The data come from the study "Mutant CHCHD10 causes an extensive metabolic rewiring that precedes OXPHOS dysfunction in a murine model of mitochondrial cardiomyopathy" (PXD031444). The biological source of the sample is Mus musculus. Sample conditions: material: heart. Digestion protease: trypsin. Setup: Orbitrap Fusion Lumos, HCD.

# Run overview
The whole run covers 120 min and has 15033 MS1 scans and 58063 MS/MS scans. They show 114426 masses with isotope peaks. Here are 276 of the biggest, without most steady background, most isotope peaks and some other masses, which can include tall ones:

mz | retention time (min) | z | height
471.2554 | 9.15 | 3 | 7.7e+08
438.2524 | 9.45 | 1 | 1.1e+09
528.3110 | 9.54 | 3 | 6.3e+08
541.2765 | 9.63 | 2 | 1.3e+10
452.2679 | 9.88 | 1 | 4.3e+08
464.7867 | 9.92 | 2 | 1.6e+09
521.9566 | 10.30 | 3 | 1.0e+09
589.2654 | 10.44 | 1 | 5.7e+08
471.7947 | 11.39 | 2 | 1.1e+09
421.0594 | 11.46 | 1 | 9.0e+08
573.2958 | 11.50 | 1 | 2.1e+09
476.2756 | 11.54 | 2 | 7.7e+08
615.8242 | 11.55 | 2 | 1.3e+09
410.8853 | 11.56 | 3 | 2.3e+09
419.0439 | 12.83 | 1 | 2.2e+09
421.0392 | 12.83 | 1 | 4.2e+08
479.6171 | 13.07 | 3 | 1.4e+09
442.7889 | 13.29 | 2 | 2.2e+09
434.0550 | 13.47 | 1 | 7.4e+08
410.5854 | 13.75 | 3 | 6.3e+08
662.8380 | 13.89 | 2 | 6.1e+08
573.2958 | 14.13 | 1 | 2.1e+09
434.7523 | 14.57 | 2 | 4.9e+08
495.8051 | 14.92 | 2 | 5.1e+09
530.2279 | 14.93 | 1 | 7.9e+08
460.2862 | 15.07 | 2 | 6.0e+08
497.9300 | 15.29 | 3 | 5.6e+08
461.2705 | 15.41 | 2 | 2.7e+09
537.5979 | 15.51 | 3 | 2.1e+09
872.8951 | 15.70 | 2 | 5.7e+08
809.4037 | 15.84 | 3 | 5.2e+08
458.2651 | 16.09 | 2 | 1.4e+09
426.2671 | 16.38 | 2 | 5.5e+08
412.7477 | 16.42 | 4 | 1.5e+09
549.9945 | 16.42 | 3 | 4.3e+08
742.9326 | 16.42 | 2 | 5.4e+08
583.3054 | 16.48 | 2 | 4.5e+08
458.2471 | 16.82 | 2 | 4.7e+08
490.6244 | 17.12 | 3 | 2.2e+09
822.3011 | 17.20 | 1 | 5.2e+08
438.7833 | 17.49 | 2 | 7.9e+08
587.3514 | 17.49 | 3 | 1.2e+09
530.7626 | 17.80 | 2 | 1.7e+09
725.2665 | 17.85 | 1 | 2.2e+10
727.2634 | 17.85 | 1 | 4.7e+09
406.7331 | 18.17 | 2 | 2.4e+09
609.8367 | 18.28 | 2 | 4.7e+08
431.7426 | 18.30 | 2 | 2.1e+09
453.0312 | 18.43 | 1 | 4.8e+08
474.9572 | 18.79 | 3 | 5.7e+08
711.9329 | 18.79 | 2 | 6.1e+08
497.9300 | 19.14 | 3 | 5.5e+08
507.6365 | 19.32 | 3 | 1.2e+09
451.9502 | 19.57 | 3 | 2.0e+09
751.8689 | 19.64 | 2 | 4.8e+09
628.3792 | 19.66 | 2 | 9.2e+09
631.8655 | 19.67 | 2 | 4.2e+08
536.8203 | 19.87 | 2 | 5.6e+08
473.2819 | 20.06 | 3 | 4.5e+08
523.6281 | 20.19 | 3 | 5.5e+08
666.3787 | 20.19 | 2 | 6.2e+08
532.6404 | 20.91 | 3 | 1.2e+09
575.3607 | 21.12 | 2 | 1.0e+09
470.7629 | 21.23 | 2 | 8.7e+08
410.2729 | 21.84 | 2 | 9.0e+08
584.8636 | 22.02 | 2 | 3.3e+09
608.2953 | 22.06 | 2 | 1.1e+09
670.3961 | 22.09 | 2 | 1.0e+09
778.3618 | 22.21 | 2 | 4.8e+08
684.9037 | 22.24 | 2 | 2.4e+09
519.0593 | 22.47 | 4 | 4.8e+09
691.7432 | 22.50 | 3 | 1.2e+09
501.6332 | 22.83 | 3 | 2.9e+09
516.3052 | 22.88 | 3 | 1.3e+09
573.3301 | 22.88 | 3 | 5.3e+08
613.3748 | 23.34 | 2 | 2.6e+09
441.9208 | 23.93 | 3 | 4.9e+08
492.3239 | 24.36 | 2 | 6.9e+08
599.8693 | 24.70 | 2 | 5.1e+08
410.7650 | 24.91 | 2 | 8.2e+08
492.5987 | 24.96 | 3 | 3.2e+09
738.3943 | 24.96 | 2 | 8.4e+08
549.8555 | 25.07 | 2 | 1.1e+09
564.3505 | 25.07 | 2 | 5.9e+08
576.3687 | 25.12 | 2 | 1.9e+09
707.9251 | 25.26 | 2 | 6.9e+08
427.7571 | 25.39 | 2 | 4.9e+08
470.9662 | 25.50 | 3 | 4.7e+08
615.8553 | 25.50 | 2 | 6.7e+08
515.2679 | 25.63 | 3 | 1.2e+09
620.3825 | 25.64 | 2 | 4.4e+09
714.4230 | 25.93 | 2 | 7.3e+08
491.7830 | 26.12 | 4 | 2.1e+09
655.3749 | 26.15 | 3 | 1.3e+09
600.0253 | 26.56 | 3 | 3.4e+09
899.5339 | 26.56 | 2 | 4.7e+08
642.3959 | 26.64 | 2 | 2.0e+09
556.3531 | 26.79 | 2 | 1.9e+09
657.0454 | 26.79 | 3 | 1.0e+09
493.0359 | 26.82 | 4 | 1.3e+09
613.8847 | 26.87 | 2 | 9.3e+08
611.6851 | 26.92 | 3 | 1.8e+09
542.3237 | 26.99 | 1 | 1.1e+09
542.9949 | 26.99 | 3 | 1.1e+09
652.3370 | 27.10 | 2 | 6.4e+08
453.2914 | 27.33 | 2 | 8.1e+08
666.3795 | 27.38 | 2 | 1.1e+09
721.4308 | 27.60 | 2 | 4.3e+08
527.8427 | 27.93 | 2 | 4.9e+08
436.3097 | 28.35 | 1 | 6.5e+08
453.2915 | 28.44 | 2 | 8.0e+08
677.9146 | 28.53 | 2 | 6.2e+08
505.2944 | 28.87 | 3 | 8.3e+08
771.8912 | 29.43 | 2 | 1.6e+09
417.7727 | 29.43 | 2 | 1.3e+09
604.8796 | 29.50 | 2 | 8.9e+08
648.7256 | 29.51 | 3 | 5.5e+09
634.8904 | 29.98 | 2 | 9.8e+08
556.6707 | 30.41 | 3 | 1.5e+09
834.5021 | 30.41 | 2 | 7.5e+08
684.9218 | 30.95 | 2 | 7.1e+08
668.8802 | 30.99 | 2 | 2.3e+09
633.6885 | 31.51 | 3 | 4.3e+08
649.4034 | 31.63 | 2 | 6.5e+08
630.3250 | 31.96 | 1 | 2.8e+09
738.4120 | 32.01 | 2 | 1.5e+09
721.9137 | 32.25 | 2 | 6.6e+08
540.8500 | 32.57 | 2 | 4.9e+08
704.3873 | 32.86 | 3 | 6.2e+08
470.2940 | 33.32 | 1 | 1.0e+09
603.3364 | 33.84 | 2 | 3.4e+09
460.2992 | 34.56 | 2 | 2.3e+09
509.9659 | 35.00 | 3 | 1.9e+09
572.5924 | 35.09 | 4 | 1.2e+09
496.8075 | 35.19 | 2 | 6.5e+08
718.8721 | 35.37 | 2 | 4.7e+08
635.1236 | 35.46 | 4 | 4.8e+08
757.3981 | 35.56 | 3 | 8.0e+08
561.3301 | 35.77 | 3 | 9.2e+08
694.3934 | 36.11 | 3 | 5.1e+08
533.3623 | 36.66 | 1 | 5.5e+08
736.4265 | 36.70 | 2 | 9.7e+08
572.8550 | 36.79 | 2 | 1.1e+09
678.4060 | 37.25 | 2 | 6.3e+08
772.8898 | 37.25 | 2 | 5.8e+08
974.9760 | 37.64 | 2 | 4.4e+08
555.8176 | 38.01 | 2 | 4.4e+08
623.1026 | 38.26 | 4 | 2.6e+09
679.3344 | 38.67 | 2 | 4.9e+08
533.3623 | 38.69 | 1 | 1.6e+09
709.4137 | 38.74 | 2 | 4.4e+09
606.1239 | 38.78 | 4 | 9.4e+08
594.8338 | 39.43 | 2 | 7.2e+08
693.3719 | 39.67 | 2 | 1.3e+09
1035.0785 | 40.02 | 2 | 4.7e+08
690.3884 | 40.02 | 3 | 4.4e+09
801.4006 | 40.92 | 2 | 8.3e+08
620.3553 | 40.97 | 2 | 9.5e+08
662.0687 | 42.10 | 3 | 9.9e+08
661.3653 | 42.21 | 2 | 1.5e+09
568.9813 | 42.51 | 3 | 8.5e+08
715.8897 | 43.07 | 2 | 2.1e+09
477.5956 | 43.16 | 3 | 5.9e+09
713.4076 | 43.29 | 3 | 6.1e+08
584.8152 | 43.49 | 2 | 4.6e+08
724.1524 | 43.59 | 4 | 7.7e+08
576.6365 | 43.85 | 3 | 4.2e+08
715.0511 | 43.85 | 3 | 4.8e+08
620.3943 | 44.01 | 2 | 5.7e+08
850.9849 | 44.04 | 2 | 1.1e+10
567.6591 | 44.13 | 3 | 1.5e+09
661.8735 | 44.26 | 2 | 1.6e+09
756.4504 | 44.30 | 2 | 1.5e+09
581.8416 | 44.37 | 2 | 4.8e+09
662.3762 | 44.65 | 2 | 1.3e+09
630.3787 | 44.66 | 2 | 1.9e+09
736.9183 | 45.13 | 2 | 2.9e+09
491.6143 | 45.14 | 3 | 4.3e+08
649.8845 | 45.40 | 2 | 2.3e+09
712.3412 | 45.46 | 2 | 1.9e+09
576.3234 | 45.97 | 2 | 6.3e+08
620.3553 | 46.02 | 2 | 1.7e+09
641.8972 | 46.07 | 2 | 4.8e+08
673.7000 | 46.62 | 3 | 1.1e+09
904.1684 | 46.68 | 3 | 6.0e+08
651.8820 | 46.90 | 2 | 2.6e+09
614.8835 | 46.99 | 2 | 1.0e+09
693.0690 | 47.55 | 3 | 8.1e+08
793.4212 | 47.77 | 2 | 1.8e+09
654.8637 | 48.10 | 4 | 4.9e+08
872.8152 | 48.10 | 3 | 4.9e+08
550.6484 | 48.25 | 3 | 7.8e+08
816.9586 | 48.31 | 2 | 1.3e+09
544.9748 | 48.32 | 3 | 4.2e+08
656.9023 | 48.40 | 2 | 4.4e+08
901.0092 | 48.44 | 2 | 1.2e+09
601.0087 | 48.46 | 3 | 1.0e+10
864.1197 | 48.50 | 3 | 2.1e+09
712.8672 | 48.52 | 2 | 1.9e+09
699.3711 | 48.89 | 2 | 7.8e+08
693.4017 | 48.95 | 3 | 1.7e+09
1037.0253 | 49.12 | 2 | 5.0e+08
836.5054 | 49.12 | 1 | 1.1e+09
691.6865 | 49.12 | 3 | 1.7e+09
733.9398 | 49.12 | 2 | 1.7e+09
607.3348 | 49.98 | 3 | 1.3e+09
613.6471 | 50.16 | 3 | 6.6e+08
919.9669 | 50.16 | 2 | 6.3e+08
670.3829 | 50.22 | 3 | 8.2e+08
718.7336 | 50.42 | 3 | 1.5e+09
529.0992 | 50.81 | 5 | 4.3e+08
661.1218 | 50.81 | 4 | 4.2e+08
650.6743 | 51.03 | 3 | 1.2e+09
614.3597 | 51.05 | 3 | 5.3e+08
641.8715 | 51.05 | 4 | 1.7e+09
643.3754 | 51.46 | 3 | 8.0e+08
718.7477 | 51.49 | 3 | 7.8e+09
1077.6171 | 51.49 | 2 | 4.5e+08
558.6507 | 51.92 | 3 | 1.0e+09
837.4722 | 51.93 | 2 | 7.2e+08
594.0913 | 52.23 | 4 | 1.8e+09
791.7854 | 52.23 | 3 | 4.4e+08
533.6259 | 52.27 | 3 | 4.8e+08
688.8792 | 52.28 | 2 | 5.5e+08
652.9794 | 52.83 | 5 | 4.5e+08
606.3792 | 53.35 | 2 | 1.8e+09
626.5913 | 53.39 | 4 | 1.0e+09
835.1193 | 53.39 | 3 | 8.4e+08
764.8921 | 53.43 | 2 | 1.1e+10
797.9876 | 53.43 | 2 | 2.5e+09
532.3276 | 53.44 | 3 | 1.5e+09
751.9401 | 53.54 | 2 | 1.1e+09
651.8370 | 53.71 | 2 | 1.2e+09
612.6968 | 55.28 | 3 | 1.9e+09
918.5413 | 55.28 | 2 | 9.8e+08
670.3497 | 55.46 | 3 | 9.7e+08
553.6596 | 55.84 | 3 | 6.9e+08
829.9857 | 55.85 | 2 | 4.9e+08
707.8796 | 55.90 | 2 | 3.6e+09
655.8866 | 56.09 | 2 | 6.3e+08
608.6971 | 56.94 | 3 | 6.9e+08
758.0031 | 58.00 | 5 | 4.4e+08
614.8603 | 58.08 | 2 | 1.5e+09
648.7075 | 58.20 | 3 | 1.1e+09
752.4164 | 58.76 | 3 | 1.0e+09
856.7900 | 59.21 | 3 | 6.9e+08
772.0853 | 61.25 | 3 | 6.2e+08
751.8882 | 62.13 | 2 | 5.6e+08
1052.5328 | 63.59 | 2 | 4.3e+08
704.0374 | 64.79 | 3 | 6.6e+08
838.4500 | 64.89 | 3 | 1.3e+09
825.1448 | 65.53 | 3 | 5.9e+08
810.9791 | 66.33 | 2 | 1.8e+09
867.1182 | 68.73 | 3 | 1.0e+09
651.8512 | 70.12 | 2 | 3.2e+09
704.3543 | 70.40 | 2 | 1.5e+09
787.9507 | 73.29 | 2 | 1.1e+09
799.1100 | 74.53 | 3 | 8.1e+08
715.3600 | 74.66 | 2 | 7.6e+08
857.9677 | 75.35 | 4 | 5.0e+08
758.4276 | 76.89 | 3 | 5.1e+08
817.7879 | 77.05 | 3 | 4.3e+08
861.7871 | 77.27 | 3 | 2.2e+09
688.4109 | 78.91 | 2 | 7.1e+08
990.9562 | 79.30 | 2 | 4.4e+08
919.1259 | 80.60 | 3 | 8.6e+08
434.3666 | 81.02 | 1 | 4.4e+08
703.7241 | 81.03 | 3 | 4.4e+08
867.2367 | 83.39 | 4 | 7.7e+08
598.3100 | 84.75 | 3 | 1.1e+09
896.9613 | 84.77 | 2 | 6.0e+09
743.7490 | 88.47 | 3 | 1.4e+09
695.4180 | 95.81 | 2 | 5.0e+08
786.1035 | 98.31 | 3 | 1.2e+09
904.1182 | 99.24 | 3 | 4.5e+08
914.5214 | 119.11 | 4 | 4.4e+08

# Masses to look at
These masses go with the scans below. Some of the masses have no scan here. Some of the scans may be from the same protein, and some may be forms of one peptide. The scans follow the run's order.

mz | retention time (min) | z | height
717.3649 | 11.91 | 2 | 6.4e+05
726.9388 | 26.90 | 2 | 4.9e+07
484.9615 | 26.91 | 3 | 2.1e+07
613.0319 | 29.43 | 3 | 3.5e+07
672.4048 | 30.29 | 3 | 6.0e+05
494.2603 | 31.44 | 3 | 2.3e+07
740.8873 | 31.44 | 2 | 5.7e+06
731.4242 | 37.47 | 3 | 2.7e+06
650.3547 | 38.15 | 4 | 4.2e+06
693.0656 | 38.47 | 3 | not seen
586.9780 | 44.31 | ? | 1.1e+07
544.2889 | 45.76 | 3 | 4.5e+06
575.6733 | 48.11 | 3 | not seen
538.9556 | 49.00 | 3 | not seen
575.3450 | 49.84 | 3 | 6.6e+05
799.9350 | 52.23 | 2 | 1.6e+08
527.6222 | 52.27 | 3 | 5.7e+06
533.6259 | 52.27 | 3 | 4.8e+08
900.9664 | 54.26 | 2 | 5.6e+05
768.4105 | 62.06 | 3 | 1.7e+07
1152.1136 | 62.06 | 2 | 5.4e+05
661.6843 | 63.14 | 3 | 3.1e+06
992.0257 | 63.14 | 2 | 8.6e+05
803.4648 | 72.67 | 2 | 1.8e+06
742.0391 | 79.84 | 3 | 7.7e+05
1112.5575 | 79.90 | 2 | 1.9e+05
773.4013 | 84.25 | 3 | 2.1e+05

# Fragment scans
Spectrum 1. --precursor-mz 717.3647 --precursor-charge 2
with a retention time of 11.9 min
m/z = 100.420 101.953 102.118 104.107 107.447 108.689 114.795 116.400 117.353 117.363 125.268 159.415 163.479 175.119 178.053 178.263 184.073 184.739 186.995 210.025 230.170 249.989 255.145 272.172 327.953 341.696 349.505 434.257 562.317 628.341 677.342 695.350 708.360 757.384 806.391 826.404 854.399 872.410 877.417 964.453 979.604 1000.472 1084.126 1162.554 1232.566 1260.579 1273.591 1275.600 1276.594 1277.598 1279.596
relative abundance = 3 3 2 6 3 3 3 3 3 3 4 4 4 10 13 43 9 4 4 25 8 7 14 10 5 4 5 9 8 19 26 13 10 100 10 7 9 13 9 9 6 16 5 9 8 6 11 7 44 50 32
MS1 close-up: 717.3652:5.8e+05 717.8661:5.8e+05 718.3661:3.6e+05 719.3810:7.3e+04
Annotation: 175.119: y1 +R, 272.172: y2 +P, 628.341: y6, 757.384: y7 +E, 872.410: y8 +N(deam), 1000.472: y9 +Q, 434.257: b1 +(tmtpro)-E, 562.317: b2 +Q, 677.342: b3 +N(deam), 806.391: b4 +E, 877.417: b5 +A, 964.453: b6 +S, 1162.554: b8 +PT, 255.145: y2-NH3, 854.399: y8-H2O, 708.360: prec-H2O 2+
Hits:
* (tmtpro)-EQN(deam)EASPTPR, confident, 99%

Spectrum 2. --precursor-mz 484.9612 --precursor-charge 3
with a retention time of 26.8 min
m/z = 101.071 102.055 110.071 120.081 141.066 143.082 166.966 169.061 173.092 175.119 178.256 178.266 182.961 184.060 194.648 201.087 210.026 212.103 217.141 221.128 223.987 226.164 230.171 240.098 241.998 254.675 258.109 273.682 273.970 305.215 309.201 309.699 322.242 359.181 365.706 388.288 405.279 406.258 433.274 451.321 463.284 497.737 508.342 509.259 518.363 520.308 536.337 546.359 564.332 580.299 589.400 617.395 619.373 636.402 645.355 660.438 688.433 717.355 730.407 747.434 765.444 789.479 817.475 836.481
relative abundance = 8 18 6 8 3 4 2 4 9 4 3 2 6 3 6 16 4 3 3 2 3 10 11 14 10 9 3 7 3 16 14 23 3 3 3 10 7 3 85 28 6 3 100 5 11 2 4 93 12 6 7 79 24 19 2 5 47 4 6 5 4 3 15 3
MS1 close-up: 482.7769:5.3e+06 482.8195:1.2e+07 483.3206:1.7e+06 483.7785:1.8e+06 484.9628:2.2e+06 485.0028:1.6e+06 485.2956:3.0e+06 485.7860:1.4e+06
Annotation: 451.321: y1 +K(tmtpro), 226.164: y1 2+, 508.342: y2 +G, 254.675: y2 2+, 636.402: y3 +Q, 765.444: y4 +E, 836.481: y5 +A, 433.274: b1 +(tmtpro)-Q, 546.359: b2 +L, 617.395: b3 +A, 688.433: b4 +A, 817.475: b5 +E, 619.373: y3-NH3, 747.434: y4-H2O, 405.279: a1, 518.363: a2, 589.400: a3, 660.438: a4, 789.479: a5, 143.082: int(AA), 173.092: int(AE-CO), 201.087: int(AE), 240.098: int(EQ-H2O), 258.109: int(EQ), 101.071: imm(Q), 102.055: imm(E), 305.215: tag ion
Hits:
* (tmtpro)-QLAAEQGK(tmtpro), confident, 99%

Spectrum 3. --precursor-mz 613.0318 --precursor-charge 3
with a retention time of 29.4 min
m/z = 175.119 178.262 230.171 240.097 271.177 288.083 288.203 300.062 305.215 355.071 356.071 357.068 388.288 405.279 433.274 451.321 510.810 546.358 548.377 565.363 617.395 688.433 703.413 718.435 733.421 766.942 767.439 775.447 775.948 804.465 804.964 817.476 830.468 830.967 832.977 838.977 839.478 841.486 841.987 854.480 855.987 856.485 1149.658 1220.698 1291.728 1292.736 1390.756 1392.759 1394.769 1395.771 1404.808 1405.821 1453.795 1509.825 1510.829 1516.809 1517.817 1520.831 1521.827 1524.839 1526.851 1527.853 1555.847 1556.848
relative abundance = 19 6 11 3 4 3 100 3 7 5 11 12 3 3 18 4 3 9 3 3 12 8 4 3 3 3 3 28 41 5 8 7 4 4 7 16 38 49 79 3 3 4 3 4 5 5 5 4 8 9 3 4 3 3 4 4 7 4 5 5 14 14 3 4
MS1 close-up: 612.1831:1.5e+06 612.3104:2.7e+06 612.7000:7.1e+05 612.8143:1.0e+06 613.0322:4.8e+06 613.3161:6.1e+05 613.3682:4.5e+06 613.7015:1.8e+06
Compared with scan 2, the neutral mass is about 384.21 Da heavier. Recurring here: that scan's b1, b2, b3, b4 and b5. Shifted by that mass: that scan's y4 to 1149.658 (y7 here), y5 to 1220.698 (y8 here).
Annotation: 175.119: y1 +R, 288.203: y2 +I, 510.810: y6 2+, 1149.658: y7 +E, 1220.698: y8 +A, 1291.728: y9 +A, 1404.808: y10 +L, 433.274: b1 +(tmtpro)-Q, 546.358: b2 +L, 617.395: b3 +A, 688.433: b4 +A, 817.476: b5 +E, 775.447: b9 2+, 271.177: y2-NH3, 405.279: a1, 733.421: int(QGK(tmtpro)D), 305.215: tag ion, 775.948: b9 2+ 13C, 1292.736: y9 13C, 1405.821: y10 13C
Hits:
* (tmtpro)-QLAAEQGK(tmtpro)DIR, confident, 99%

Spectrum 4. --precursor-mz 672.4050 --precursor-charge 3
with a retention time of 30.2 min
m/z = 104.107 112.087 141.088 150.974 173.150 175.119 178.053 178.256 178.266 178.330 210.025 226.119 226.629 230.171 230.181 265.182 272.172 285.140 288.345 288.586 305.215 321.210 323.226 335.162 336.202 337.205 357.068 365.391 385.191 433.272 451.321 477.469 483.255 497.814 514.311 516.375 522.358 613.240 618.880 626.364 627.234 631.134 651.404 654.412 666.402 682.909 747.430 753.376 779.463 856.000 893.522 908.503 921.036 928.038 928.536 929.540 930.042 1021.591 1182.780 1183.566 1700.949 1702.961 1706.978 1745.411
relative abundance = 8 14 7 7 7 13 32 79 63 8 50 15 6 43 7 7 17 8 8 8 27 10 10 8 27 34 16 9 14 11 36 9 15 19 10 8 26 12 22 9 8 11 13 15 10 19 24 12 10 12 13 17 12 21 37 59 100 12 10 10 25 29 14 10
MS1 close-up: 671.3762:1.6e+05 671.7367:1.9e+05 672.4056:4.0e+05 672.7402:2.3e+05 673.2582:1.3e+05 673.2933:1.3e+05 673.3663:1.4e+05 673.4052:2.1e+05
Annotation: 451.321: y1 +K(tmtpro), 522.358: y2 +A, 651.404: y3 +E, 779.463: y4 +Q, 908.503: y5 +E, 1021.591: y6 +L, 433.272: b1 +(tmtpro)-Q, 497.814: b3 2+ +K(tmtpro)E, 618.880: b5 2+ +LE, 682.909: b6 2+ +Q, 747.430: b7 2+ +E, 666.402: prec-H2O 3+, 305.215: tag ion
Hits:
* (tmtpro)-QK(tmtpro)ELEQEAK(tmtpro), confident, 99%

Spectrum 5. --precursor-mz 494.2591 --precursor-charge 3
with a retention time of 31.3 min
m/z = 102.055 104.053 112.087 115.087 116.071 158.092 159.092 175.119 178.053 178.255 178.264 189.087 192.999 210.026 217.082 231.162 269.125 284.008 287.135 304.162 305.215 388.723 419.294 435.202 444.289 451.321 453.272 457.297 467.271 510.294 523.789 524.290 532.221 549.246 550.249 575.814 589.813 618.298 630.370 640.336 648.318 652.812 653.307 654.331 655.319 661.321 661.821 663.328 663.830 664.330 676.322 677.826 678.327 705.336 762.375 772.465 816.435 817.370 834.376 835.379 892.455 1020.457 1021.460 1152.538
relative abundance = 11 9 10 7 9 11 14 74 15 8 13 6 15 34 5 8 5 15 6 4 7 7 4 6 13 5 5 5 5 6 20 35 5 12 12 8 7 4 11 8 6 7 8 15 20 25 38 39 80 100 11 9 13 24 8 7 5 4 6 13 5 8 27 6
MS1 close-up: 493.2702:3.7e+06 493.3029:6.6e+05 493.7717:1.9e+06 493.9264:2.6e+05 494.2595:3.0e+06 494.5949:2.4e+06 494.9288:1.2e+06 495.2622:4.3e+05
Annotation: 175.119: y1 +R, 304.162: y2 +E, 435.202: y3 +M, 549.246: y4 +N, 648.318: y5 +V, 705.336: y6 +G, 834.376: y7 +E, 1020.457: y8 +W, 231.162: b1 2+ +(tmtpro)-R, 388.723: b3 2+ +WE, 523.789: b6 2+ +GVN, 158.092: y1-NH3, 287.135: y2-NH3, 532.221: y4-NH3, 630.370: b2-NH3, 816.435: b4-NH3, 102.055: imm(E), 104.053: imm(M), 112.087: imm(R-NH3), 159.092: imm(W), 305.215: tag ion
Hits:
* (tmtpro)-RWEGVNMER, confident, 99%

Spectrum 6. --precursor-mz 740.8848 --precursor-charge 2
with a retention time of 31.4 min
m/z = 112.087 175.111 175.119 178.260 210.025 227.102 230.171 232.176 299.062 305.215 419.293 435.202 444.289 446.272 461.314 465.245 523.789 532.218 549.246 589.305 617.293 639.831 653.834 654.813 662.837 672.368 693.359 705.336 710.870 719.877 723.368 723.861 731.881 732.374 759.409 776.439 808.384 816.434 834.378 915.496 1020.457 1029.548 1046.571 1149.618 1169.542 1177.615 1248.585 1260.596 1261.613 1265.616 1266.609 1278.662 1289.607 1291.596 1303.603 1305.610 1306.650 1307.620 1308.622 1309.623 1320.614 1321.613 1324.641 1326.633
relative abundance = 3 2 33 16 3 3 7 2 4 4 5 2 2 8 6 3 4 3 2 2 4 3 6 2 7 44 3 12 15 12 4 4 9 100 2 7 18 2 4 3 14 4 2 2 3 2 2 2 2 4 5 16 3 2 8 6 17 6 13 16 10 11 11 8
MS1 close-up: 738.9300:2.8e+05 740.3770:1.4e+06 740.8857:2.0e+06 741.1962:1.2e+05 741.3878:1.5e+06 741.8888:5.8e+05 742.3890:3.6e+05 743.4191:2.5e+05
The same neutral mass as scan 5, at another charge and at about the same time. Shared peaks include that scan's b6 2+, y1, y3, y4, y6, y7 and y8.
Annotation: 175.119: y1 +R, 435.202: y3 +ME, 549.246: y4 +N, 705.336: y6 +GV, 834.378: y7 +E, 1020.457: y8 +W, 461.314: b1 +(tmtpro)-R, 776.439: b3 +WE, 1046.571: b6 +GVN, 523.789: b6 2+, 1177.615: b7 +M, 589.305: b7 2+, 1306.650: b8 +E, 653.834: b8 2+, 532.218: y4-NH3, 759.409: b3-NH3, 816.434: b4-NH3, 915.496: b5-NH3, 1029.548: b6-NH3, 1149.618: a7, 1278.662: a8, 731.881: prec-H2O 2+, 732.374: prec-NH3 2+, 112.087: imm(R-NH3), 305.215: tag ion
Hits:
* (tmtpro)-RWEGVNMER, confident, 99%

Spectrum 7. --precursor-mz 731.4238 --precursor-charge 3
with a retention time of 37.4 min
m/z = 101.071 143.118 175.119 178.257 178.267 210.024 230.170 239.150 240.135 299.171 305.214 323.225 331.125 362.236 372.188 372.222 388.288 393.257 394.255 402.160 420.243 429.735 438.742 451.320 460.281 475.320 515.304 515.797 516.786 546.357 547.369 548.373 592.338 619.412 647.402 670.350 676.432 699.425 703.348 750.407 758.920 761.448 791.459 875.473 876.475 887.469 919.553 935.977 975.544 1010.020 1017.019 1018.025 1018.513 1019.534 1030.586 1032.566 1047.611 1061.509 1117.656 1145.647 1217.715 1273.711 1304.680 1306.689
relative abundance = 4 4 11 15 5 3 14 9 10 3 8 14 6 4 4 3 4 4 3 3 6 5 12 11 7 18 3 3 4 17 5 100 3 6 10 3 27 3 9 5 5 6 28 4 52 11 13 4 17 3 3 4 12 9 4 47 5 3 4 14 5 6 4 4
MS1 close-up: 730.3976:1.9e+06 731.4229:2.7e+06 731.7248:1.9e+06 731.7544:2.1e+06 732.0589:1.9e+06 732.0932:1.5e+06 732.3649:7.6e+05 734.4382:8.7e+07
Annotation: 451.320: y1 +K(tmtpro), 548.373: y2 +P, 619.412: y3 +A, 676.432: y4 +G, 791.459: y5 +D, 758.920: b12 2+, 750.407: b12-NH3 2+, 143.118: a2, 299.171: int(GIQ), 331.125: int(TND), 402.160: int(ATND), 101.071: imm(Q), 305.214: tag ion
Hits:
* GIATNDVGIQK(tmtpro)DGAPK(tmtpro), fairly confident, 85%

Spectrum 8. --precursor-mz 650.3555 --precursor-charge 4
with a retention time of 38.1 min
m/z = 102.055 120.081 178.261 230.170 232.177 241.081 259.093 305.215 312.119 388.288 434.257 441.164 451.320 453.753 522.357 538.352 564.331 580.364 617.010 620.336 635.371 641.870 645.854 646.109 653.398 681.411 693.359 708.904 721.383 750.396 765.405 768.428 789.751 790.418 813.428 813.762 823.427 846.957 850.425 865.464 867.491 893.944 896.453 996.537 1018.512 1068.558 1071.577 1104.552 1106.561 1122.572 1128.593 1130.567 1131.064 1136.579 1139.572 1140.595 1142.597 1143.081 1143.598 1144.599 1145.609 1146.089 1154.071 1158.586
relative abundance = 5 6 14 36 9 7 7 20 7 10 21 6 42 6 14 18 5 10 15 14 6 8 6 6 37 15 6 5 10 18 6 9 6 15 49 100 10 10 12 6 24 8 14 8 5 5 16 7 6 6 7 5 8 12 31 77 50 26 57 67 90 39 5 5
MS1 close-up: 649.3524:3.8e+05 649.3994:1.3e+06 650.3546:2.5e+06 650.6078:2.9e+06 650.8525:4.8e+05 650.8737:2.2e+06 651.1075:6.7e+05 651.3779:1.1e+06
Annotation: 451.320: y1 +K(tmtpro), 522.357: y2 +A, 653.398: y3 +M, 768.428: y4 +D, 708.904: y7 2+ +SK(tmtpro)E, 846.957: y9 2+ +EF, 617.010: y10 3+ +R, 1068.558: y13 2+ +TAD, 564.331: b3 +(tmtpro)-SAT, 635.371: b4 +A, 750.396: b5 +D, 453.753: b6 2+ +R, 1018.512: b7-NH3, 645.854: prec-H2O 4+, 102.055: imm(E), 120.081: imm(F), 305.215: tag ion, 646.109: prec-H2O 4+ 13C
Hits:
* (tmtpro)-SATADREFSK(tmtpro)EDMAK(tmtpro), confident, 99%

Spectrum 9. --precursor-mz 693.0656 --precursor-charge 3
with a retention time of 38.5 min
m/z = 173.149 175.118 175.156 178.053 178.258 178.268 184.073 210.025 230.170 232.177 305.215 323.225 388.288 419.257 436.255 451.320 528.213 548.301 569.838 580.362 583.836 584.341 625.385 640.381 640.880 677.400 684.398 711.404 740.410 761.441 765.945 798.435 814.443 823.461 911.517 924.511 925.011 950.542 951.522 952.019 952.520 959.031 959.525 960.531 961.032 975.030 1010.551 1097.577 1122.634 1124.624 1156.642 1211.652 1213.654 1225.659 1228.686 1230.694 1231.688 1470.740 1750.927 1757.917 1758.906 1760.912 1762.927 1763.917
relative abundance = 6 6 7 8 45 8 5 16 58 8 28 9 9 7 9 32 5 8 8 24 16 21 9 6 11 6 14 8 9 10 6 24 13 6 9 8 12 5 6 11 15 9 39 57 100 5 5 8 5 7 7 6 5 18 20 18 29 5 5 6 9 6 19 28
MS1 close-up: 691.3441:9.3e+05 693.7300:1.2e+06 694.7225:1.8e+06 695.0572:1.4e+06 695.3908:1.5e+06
Annotation: 451.320: y1 +K(tmtpro), 580.362: y2 +E, 711.404: y3 +M, 798.435: y4 +S, 911.517: y5 +I, 1097.577: y7 +GE, 419.257: b1 +(tmtpro)-N, 548.301: b2 +E, 583.836: b5 2+ +K(tmtpro)GE, 640.381: b6 2+ +I, 740.410: b8-H2O 2+, 305.215: tag ion, 584.341: b5 2+ 13C
Hits:
* (tmtpro)-NEK(tmtpro)GEISMEK(tmtpro), confident, 99%

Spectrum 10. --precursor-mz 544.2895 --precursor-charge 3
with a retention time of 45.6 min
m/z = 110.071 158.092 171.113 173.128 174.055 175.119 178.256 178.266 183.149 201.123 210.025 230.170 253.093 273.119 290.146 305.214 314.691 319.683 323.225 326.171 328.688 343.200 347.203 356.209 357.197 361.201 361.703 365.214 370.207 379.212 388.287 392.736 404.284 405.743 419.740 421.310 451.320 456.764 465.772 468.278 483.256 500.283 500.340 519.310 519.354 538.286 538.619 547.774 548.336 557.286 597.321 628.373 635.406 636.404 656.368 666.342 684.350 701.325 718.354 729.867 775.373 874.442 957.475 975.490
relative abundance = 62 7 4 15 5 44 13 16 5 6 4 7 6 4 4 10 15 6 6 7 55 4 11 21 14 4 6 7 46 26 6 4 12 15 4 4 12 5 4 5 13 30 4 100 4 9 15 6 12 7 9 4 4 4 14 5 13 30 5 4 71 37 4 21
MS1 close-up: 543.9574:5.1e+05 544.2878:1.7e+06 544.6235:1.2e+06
Annotation: 175.119: y1 +R, 290.146: y2 +D, 500.283: y4 +PL, 718.354: y5 +W(diox), 775.373: y6 +G, 874.442: y7 +V, 975.490: y8 +T, 404.284: b1 +(tmtpro)-V, 519.310: b2 +D, 656.368: b3 +H, 328.688: b3 2+, 379.212: b4 2+ +T, 158.092: y1-NH3, 273.119: y2-NH3, 483.256: y4-NH3, 701.325: y5-NH3, 957.475: y8-H2O, 547.774: y9-H2O 2+, 319.683: b3-H2O 2+, 370.207: b4-H2O 2+, 419.740: b5-H2O 2+, 557.286: b7-H2O 2+, 628.373: a3, 538.286: prec-H2O 3+, 538.619: prec-NH3 3+, 173.128: int(TV-CO), 201.123: int(TV), 253.093: int(DH), 326.171: int(PLD), 110.071: imm(H), 305.214: tag ion
Hits:
* (tmtpro)-VDHTVGW(diox)PLDR, fairly confident, 90%

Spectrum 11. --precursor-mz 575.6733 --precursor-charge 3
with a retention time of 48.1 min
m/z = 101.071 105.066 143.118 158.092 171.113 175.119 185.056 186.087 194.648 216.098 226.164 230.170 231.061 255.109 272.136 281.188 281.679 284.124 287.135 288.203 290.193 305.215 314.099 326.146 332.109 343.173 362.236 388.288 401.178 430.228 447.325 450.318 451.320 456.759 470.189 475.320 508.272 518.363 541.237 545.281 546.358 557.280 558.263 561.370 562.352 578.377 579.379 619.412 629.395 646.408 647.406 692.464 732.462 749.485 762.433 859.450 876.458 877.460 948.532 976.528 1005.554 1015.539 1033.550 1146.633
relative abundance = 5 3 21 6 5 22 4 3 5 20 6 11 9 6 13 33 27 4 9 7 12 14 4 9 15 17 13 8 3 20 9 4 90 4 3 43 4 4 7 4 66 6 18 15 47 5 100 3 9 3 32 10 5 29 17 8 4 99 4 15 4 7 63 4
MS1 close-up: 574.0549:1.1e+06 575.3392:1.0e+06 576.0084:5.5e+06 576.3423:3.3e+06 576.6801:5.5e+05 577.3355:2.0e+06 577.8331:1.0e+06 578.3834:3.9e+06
Annotation: 451.320: y1 +K(tmtpro), 226.164: y1 2+, 579.379: y2 +Q, 290.193: y2 2+, 692.464: y3 +I, 749.485: y4 +G, 362.236: b1 +(tmtpro)-G, 475.320: b2 +I, 546.358: b3 +A, 647.406: b4 +T, 762.433: b5 +N(deam), 877.460: b6 +D, 976.528: b7 +V, 1033.550: b8 +G, 1146.633: b9 +I, 561.370: y2-H2O, 562.352: y2-NH3, 281.679: y2-NH3 2+, 732.462: y4-NH3, 629.395: b4-H2O, 859.450: b6-H2O, 1015.539: b8-H2O, 447.325: a2, 518.363: a3, 619.412: a4, 948.532: a7, 1005.554: a8, 143.118: int(GI-CO), 171.113: int(GI), 231.061: int(N(deam)D), 314.099: int(TN(deam)D-H2O), 332.109: int(TN(deam)D), 101.071: imm(Q), 305.215: tag ion
Hits:
* (tmtpro)-GIATN(deam)DVGIQK(tmtpro), confident, 99%

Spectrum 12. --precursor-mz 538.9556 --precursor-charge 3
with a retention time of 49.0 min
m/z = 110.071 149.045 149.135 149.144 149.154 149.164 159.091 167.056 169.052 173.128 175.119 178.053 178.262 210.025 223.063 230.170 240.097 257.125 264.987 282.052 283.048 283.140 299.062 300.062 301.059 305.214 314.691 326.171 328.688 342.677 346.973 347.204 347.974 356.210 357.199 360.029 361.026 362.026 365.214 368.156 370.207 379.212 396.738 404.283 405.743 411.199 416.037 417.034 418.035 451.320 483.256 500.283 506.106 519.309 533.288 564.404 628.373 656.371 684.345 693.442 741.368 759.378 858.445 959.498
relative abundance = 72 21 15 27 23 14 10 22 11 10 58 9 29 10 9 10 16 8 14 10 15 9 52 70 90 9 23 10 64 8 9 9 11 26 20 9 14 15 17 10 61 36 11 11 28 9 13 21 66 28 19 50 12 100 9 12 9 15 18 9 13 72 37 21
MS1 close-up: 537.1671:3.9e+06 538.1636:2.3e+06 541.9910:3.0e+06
Relative to scan 10, this peptide measures about 16.00 Da lighter. Recurring here: scan 10's b1, b2, b3, b3 2+, b4 2+, y1 and y4. Moved by the same mass: that scan's y6 to 759.378, y7 to 858.445, y8 to 959.498.
Annotation: 175.119: y1 +R, 500.283: y4 +PLD, 759.378: y6 +GW(ox), 858.445: y7 +V, 959.498: y8 +T, 404.283: b1 +(tmtpro)-V, 519.309: b2 +D, 656.371: b3 +H, 328.688: b3 2+, 379.212: b4 2+ +T, 483.256: y4-NH3, 684.345: y5-H2O, 342.677: y5-H2O 2+, 741.368: y6-H2O, 370.207: b4-H2O 2+, 628.373: a3, 326.171: int(PLD), 110.071: imm(H), 159.091: imm(W), 305.214: tag ion
Hits:
* (tmtpro)-VDHTVGW(ox)PLDR, leaning, 75%

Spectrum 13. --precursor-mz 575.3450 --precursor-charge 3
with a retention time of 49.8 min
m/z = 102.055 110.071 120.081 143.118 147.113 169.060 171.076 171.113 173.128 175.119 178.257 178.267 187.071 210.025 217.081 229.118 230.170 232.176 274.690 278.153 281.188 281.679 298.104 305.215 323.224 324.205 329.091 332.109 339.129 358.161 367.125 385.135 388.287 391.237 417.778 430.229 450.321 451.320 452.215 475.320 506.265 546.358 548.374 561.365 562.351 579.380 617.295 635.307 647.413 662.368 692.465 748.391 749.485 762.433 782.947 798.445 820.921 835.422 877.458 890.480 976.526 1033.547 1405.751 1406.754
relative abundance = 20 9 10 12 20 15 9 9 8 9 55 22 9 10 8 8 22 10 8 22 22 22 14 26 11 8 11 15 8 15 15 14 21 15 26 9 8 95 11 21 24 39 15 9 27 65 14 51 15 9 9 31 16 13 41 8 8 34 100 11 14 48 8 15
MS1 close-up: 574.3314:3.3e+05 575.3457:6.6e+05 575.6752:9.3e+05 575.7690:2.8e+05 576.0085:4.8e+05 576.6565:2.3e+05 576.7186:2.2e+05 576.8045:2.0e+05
Compared with scan 11, this peptide measures about 0.98 Da lighter. Shared peaks include that scan's b2, b3, b4, y1, y2, y3 and y4.
Annotation: 451.320: y1 +K(tmtpro), 579.380: y2 +Q, 692.465: y3 +I, 749.485: y4 +G, 475.320: b2 +(tmtpro)-GI, 546.358: b3 +A, 647.413: b4 +T, 561.365: y2-H2O, 562.351: y2-NH3, 281.679: y2-NH3 2+, 305.215: tag ion
Hits:
* (tmtpro)-GIATNDVGIQK(tmtpro), confident, 98%

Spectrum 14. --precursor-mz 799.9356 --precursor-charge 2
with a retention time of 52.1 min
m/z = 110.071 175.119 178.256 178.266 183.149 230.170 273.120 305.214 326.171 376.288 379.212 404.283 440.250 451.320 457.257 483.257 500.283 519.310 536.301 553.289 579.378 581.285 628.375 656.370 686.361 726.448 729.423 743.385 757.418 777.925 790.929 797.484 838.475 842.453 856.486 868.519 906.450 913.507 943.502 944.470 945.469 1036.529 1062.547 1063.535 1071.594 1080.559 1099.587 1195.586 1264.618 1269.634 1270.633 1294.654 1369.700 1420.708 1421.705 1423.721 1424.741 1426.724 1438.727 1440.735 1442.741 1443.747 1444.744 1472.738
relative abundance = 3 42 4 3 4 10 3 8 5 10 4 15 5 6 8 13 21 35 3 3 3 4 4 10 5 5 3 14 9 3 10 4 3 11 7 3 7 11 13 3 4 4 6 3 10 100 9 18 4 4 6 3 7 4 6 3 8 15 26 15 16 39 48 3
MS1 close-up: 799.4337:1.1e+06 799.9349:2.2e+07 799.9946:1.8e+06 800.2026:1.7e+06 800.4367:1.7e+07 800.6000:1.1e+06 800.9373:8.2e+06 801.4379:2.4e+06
Relative to scan 10, the neutral mass is about 31.99 Da lighter. Recurring here: that scan's b1, b2, b3, y1 and y4. Moved by the same mass: that scan's y5 to 686.361, y6 to 743.385, y7 to 842.453, y8 to 943.502.
Annotation: 175.119: y1 +R, 500.283: y4 +PLD, 686.361: y5 +W, 743.385: y6 +G, 842.453: y7 +V, 943.502: y8 +T, 1080.559: y9 +H, 1195.586: y10 +D, 404.283: b1 +(tmtpro)-V, 519.310: b2 +D, 656.370: b3 +H, 757.418: b4 +T, 856.486: b5 +V, 913.507: b6 +G, 457.257: b6 2+, 1099.587: b7 +W, 1424.741: b10 +PLD, 273.120: y2-NH3, 483.257: y4-NH3, 1062.547: y9-H2O, 1063.535: y9-NH3, 838.475: b5-H2O, 376.288: a1, 628.375: a3, 729.423: a4, 1071.594: a7, 790.929: prec-H2O 2+, 326.171: int(PLD), 110.071: imm(H), 305.214: tag ion
Hits:
* (tmtpro)-VDHTVGWPLDR, confident, 99%

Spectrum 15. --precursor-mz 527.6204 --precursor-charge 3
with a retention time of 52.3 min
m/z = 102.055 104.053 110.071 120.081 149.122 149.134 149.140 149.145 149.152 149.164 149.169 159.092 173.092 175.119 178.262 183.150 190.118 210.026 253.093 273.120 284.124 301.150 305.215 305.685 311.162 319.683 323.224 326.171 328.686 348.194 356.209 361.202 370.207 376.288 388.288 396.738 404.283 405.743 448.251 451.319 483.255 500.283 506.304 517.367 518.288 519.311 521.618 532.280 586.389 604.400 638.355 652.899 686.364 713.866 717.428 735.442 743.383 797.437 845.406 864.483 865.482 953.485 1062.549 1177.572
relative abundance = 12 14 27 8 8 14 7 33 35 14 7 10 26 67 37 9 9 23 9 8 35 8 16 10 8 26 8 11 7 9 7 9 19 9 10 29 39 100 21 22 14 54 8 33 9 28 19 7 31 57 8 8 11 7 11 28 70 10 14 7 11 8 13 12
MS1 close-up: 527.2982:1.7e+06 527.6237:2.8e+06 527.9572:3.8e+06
Compared with scan 14, the neutral mass is about 18.02 Da lighter. Recurring here: scan 14's b1, b2, y1, y4, y5 and y6. Moved by the same mass, divided by the ion's charge: that scan's b6 2+ to 448.251, y9 to 1062.549, y10 to 1177.572.
Annotation: 175.119: y1 +R, 500.283: y4 +PLD, 686.364: y5 +W, 743.383: y6 +G, 1062.549: y9 +HT(-h2o)V, 1177.572: y10 +D, 404.283: b1 +(tmtpro)-V, 519.311: b2 +D, 328.686: b3 2+ +H, 370.207: b4 2+ +T(-h2o), 448.251: b6 2+ +VG, 273.120: y2-NH3, 483.255: y4-NH3, 638.355: b3-H2O, 319.683: b3-H2O 2+, 361.202: b4-H2O 2+, 532.280: b7-H2O 2+, 376.288: a1, 521.618: prec-H2O 3+, 326.171: int(PLD), 110.071: imm(H), 159.092: imm(W), 305.215: tag ion
Hits:
* (tmtpro)-VDHT(-h2o)VGWPLDR, tentative, 55%
* (tmtpro)-VD(-h2o)HTVGWPLDR, doubtful, 10%

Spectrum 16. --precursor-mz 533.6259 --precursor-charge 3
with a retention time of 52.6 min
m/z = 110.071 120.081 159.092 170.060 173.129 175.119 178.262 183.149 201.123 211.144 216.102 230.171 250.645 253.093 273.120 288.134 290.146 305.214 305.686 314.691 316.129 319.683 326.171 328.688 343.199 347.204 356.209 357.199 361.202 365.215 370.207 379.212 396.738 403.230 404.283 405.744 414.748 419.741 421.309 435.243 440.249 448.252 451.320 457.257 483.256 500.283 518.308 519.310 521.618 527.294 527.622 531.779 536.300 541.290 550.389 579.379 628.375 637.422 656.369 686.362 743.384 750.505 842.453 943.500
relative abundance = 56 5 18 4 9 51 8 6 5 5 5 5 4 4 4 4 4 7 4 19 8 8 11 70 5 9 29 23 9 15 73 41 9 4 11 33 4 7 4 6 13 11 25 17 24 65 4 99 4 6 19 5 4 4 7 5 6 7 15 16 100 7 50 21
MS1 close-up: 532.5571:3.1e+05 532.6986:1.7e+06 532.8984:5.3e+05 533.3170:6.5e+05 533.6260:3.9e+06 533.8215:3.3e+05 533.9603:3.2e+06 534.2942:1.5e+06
Same neutral mass as scan 14, in a different charge state and at about the same time. Shared peaks include that scan's b3, b6 2+, y1, y4, y5, y6, y7 and y8.
Annotation: 175.119: y1 +R, 290.146: y2 +D, 403.230: y3 +L, 500.283: y4 +P, 250.645: y4 2+, 686.362: y5 +W, 743.384: y6 +G, 842.453: y7 +V, 943.500: y8 +T, 404.283: b1 +(tmtpro)-V, 519.310: b2 +D, 656.369: b3 +H, 328.688: b3 2+, 379.212: b4 2+ +T, 457.257: b6 2+ +VG, 273.120: y2-NH3, 483.256: y4-NH3, 531.779: y9-H2O 2+, 319.683: b3-H2O 2+, 370.207: b4-H2O 2+, 419.741: b5-H2O 2+, 448.252: b6-H2O 2+, 541.290: b7-H2O 2+, 628.375: a3, 527.622: prec-H2O 3+, 173.129: int(TV-CO), 183.149: int(PL-CO), 201.123: int(TV), 211.144: int(PL), 253.093: int(DH), 326.171: int(PLD), 110.071: imm(H), 159.092: imm(W), 305.214: tag ion
Hits:
* (tmtpro)-VDHTVGWPLDR, confident, 99%

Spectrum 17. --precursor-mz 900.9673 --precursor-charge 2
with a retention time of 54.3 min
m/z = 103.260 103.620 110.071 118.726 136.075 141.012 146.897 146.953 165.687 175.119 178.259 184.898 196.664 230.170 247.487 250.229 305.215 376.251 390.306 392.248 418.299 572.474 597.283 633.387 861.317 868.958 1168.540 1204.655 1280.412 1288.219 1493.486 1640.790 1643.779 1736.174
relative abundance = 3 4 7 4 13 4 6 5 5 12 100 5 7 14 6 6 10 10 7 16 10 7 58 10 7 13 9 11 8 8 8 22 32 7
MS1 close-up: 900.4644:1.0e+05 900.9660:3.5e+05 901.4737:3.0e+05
Annotation: 175.119: y1 +R, 597.283: y4 +VC(cam)Y, 1168.540: y9, 392.248: b1 +(tmtpro)-S, 633.387: b3 +LQ, 1204.655: b8, 136.075: imm(Y), 305.215: tag ion
Hits:
* (tmtpro)-SLQQQLSDVC(cam)YR, tentative, 60%

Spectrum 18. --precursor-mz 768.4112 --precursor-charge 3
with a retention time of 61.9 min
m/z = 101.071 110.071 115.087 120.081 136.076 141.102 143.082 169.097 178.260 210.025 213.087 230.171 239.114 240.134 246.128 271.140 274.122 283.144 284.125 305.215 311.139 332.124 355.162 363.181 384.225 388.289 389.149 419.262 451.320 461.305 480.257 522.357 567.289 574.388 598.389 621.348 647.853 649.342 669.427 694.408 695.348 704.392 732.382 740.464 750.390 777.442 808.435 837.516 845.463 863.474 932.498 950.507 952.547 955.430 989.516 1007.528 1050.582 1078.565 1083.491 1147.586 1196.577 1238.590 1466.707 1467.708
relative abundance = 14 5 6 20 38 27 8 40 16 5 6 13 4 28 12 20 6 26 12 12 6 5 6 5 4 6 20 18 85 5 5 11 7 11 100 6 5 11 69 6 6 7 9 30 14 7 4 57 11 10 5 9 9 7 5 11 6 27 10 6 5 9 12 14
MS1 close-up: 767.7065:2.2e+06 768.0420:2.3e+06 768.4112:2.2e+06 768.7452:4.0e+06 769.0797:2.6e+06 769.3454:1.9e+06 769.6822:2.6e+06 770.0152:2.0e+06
Annotation: 451.320: y1 +K(tmtpro), 598.389: y2 +F, 669.427: y3 +A, 740.464: y4 +A, 837.516: y5 +P, 419.262: y5 2+, 952.547: y6 +D, 143.082: b2 +AA, 271.140: b3 +Q, 384.225: b4 +I, 649.342: b7 +GAH, 750.390: b8 +T, 863.474: b9 +L, 950.507: b10 +S, 1007.528: b11 +G, 1078.565: b12 +A, 1238.590: b13 +C(cam), 1466.707: b15 +LD, 732.382: b8-H2O, 845.463: b9-H2O, 932.498: b10-H2O, 989.516: b11-H2O, 115.087: a2, 621.348: a7, 141.102: int(PA-CO), 169.097: int(PA), 213.087: int(DP), 239.114: int(HT), 240.134: int(PAA), 246.128: int(C(cam)L-CO), 274.122: int(C(cam)L), 284.125: int(DPA), 355.162: int(DPAA), 389.149: int(C(cam)LD), 101.071: imm(Q), 110.071: imm(H), 120.081: imm(F), 305.215: tag ion, 1467.708: b15 13C
Hits:
* AAQIGAHTLSGAC(cam)LDPAAFK(tmtpro), confident, 99%

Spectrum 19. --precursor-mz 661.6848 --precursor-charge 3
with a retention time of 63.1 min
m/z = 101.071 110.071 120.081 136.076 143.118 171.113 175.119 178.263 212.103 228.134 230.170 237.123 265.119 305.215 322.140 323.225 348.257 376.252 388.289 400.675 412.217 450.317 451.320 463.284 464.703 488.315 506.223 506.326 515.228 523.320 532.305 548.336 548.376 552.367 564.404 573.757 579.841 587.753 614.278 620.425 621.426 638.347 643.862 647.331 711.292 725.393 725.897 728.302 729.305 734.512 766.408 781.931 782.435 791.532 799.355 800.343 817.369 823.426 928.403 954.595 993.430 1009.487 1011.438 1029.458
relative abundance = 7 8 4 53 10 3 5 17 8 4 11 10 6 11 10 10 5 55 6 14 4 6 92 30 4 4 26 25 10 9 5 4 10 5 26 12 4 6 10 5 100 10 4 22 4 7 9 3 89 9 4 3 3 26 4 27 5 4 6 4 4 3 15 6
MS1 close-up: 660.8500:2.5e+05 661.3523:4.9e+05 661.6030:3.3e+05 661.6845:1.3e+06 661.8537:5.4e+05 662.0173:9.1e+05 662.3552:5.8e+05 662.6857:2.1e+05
Annotation: 451.320: y1 +K(tmtpro), 564.404: y2 +L, 621.426: y3 +G, 734.512: y4 +I, 791.532: y5 +G, 954.595: y6 +Y, 376.252: b1 +(tmtpro)-A, 463.284: b2 +S, 614.278: b3 +C(triox), 729.305: b4 +D, 800.343: b5 +A, 928.403: b6 +Q, 1029.458: b7 +T, 711.292: b4-H2O, 1011.438: b7-H2O, 348.257: a1, 143.118: int(GI-CO), 171.113: int(GI), 228.134: int(GIG), 237.123: int(TY-CO), 265.119: int(TY), 322.140: int(TYG), 101.071: imm(Q), 136.076: imm(Y), 305.215: tag ion
Hits:
* (tmtpro)-ASC(triox)DAQTYGIGLK(tmtpro), fairly confident, 90%

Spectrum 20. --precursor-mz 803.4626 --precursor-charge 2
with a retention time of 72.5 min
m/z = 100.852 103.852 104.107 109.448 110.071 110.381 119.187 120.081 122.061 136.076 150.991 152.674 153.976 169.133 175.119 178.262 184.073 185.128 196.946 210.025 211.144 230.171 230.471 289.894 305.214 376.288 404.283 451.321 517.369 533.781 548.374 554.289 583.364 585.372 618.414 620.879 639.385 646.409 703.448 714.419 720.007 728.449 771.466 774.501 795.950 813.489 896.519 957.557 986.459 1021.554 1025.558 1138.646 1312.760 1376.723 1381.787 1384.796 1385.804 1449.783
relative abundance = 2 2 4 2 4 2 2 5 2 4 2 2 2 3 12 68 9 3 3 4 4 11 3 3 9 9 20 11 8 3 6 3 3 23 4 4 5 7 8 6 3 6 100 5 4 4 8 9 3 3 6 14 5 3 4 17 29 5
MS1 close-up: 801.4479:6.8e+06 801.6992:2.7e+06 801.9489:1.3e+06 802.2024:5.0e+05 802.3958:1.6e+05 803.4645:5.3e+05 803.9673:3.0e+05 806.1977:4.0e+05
Annotation: 175.119: y1 +R, 585.372: y5, 714.419: y6 +E, 813.489: y7 +V, 404.283: b1 +(tmtpro)-V, 517.369: b2 +L, 646.409: b3 +E, 1021.554: b6 +M(ox)VE, 896.519: y8-CH4SO, 1025.558: y9-CH4SO, 1138.646: y10-CH4SO, 957.557: b6-CH4SO, 1312.760: b9-H2O, 376.288: a1, 618.414: a3, 771.466: prec-CH4SO 2+, 305.214: tag ion
Hits:
* (tmtpro)-VLEM(ox)VEPLVTR, confident, 99%

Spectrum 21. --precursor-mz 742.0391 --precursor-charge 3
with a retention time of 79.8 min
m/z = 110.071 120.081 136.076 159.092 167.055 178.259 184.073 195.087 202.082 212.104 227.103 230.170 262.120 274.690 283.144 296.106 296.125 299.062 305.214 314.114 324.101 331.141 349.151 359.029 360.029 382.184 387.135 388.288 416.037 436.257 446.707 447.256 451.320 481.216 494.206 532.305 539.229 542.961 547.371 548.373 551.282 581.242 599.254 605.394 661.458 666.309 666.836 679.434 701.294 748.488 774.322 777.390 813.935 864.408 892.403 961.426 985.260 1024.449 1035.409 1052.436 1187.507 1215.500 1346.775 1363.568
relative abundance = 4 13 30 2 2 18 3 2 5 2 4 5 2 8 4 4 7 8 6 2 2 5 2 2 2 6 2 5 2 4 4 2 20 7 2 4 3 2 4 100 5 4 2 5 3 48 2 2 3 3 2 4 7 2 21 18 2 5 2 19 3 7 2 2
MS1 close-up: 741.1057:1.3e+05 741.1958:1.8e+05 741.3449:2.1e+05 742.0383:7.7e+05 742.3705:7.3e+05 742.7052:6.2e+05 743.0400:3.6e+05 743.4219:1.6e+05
Annotation: 451.320: y1 +K(tmtpro), 548.373: y2 +P, 274.690: y2 2+, 661.458: y3 +L, 748.488: y4 +S, 436.257: b1 +(tmtpro)-M, 551.282: b2 +D, 666.309: b3 +D, 892.403: b5 +PE, 1052.436: b6 +C(cam), 1215.500: b7 +Y, 864.408: a5, 1187.507: a7, 184.073: int(NS-H2O), 202.082: int(NS), 227.103: int(PE), 262.120: int(FN), 296.106: int(C(cam)Y-CO), 324.101: int(C(cam)Y), 331.141: int(FNS-H2O), 349.151: int(FNS), 387.135: int(PEC(cam)), 120.081: imm(F), 136.076: imm(Y), 305.214: tag ion
Hits:
* (tmtpro)-MDDPEC(cam)YFNSLPK(tmtpro), confident, 99%

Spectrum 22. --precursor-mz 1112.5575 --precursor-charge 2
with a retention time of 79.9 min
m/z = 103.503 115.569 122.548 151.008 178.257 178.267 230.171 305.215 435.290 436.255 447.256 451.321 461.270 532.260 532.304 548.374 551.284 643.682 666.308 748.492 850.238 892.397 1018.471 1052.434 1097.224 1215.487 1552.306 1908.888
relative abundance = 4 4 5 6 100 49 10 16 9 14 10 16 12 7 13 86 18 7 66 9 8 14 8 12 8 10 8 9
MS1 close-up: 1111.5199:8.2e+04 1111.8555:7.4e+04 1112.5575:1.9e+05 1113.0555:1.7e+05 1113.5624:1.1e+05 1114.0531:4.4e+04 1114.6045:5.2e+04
The same neutral mass as scan 21, at another charge and at about the same time. Shared peaks include that scan's b2, b3, b5, b6, b7, y1, y2 and y4.
Annotation: 451.321: y1 +K(tmtpro), 548.374: y2 +P, 748.492: y4 +SL, 436.255: b1 +(tmtpro)-M, 551.284: b2 +D, 666.308: b3 +D, 892.397: b5 +PE, 1052.434: b6 +C(cam), 1215.487: b7 +Y, 305.215: tag ion
Hits:
* (tmtpro)-MDDPEC(cam)YFNSLPK(tmtpro), fairly confident, 90%

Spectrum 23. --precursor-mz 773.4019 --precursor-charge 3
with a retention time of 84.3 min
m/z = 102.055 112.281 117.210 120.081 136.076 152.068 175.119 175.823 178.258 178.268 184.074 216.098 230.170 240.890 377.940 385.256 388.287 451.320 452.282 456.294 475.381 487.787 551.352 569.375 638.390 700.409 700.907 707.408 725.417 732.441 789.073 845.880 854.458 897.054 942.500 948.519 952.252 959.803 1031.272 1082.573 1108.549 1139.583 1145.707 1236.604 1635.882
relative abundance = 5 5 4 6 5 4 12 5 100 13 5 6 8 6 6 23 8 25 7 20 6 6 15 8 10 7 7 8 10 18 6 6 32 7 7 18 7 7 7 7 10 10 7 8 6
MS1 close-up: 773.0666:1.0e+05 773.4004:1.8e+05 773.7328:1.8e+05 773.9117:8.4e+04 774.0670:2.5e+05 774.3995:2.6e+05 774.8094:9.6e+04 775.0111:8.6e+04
Annotation: 175.119: y1 +R, 385.256: y3 +PL, 456.294: y4 +A, 569.375: y5 +L, 732.441: y6 +Y, 948.519: y8 +SE, 1108.549: y9 +C(cam), 1236.604: y11 +GA, 452.282: b1 +(tmtpro)-F, 551.352: b2 +V, 638.390: b3 +S, 725.417: b4 +S, 854.458: b5 +E, 1082.573: b7 +LD, 1139.583: b8 +G, 707.408: b4-H2O, 102.055: imm(E), 120.081: imm(F), 136.076: imm(Y)
Hits:
* (tmtpro)-FVSSELDGAC(cam)SEYLAPLR, fairly confident, 90%

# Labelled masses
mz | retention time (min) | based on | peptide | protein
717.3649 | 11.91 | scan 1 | (tmtpro)-EQN(deam)EASPTPR | Tinagl1
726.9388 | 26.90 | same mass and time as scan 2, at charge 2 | (tmtpro)-QLAAEQGK(tmtpro) | Etfdh
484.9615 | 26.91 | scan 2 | (tmtpro)-QLAAEQGK(tmtpro) | Etfdh
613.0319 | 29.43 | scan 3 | (tmtpro)-QLAAEQGK(tmtpro)DIR | Etfdh
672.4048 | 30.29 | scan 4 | (tmtpro)-QK(tmtpro)ELEQEAK(tmtpro) | Mfap1a
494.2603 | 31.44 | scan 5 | (tmtpro)-RWEGVNMER | Etfdh
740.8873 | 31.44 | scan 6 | (tmtpro)-RWEGVNMER | Etfdh
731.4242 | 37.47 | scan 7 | GIATNDVGIQK(tmtpro)DGAPK(tmtpro) | Etfdh
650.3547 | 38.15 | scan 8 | (tmtpro)-SATADREFSK(tmtpro)EDMAK(tmtpro) | Pank4
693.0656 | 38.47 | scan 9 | (tmtpro)-NEK(tmtpro)GEISMEK(tmtpro) | Mfap1a
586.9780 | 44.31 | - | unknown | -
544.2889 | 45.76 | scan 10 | (tmtpro)-VDHTVGW(diox)PLDR | Etfdh
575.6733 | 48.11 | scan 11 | (tmtpro)-GIATN(deam)DVGIQK(tmtpro) | Etfdh
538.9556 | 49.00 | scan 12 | (tmtpro)-VDHTVGW(ox)PLDR (uncertain) | Etfdh, if the peptide is right
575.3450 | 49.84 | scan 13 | (tmtpro)-GIATNDVGIQK(tmtpro) | Etfdh
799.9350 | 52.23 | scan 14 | (tmtpro)-VDHTVGWPLDR | Etfdh
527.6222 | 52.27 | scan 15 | (tmtpro)-VDHT(-h2o)VGWPLDR (uncertain) | Etfdh, if the peptide is right
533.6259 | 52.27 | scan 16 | (tmtpro)-VDHTVGWPLDR | Etfdh
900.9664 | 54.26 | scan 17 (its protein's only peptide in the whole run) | (tmtpro)-SLQQQLSDVC(cam)YR (uncertain) | Sestd1, if the peptide is right (rests on one peptide)
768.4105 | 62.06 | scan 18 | AAQIGAHTLSGAC(cam)LDPAAFK(tmtpro) | Etfdh
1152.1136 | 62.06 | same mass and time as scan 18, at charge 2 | AAQIGAHTLSGAC(cam)LDPAAFK(tmtpro) | Etfdh
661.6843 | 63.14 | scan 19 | (tmtpro)-ASC(triox)DAQTYGIGLK(tmtpro) | Etfdh
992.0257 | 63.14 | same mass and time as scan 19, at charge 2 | (tmtpro)-ASC(triox)DAQTYGIGLK(tmtpro) | Etfdh
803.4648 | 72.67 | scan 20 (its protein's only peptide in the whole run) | (tmtpro)-VLEM(ox)VEPLVTR | Apoc4 (rests on one peptide)
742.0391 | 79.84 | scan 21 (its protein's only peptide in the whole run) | (tmtpro)-MDDPEC(cam)YFNSLPK(tmtpro) | Kyat3 (rests on one peptide)
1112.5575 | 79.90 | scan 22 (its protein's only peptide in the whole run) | (tmtpro)-MDDPEC(cam)YFNSLPK(tmtpro) | Kyat3 (rests on one peptide)
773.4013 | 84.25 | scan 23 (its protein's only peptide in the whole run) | (tmtpro)-FVSSELDGAC(cam)SEYLAPLR | Npr2 (rests on one peptide)

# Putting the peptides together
- Scans 2, 3, 5, 6, 7, 10, 11, 13, 14, 16, 18 and 19: 8 peptides of Electron transfer flavoprotein-ubiquinone oxidoreductase, mitochondrial (Etfdh, Q921G7). These scans cover residues 55-63, 88-98, 105-124, 212-227, 263-275 and 290-300 of its 616 residues. Scans 12 and 15 may belong here too.
- Scans 4 and 9: 2 peptides of Microfibrillar-associated protein 1A (Mfap1a, C0HKD8). These scans cover residues 24-33 and 222-230 of its 439 residues.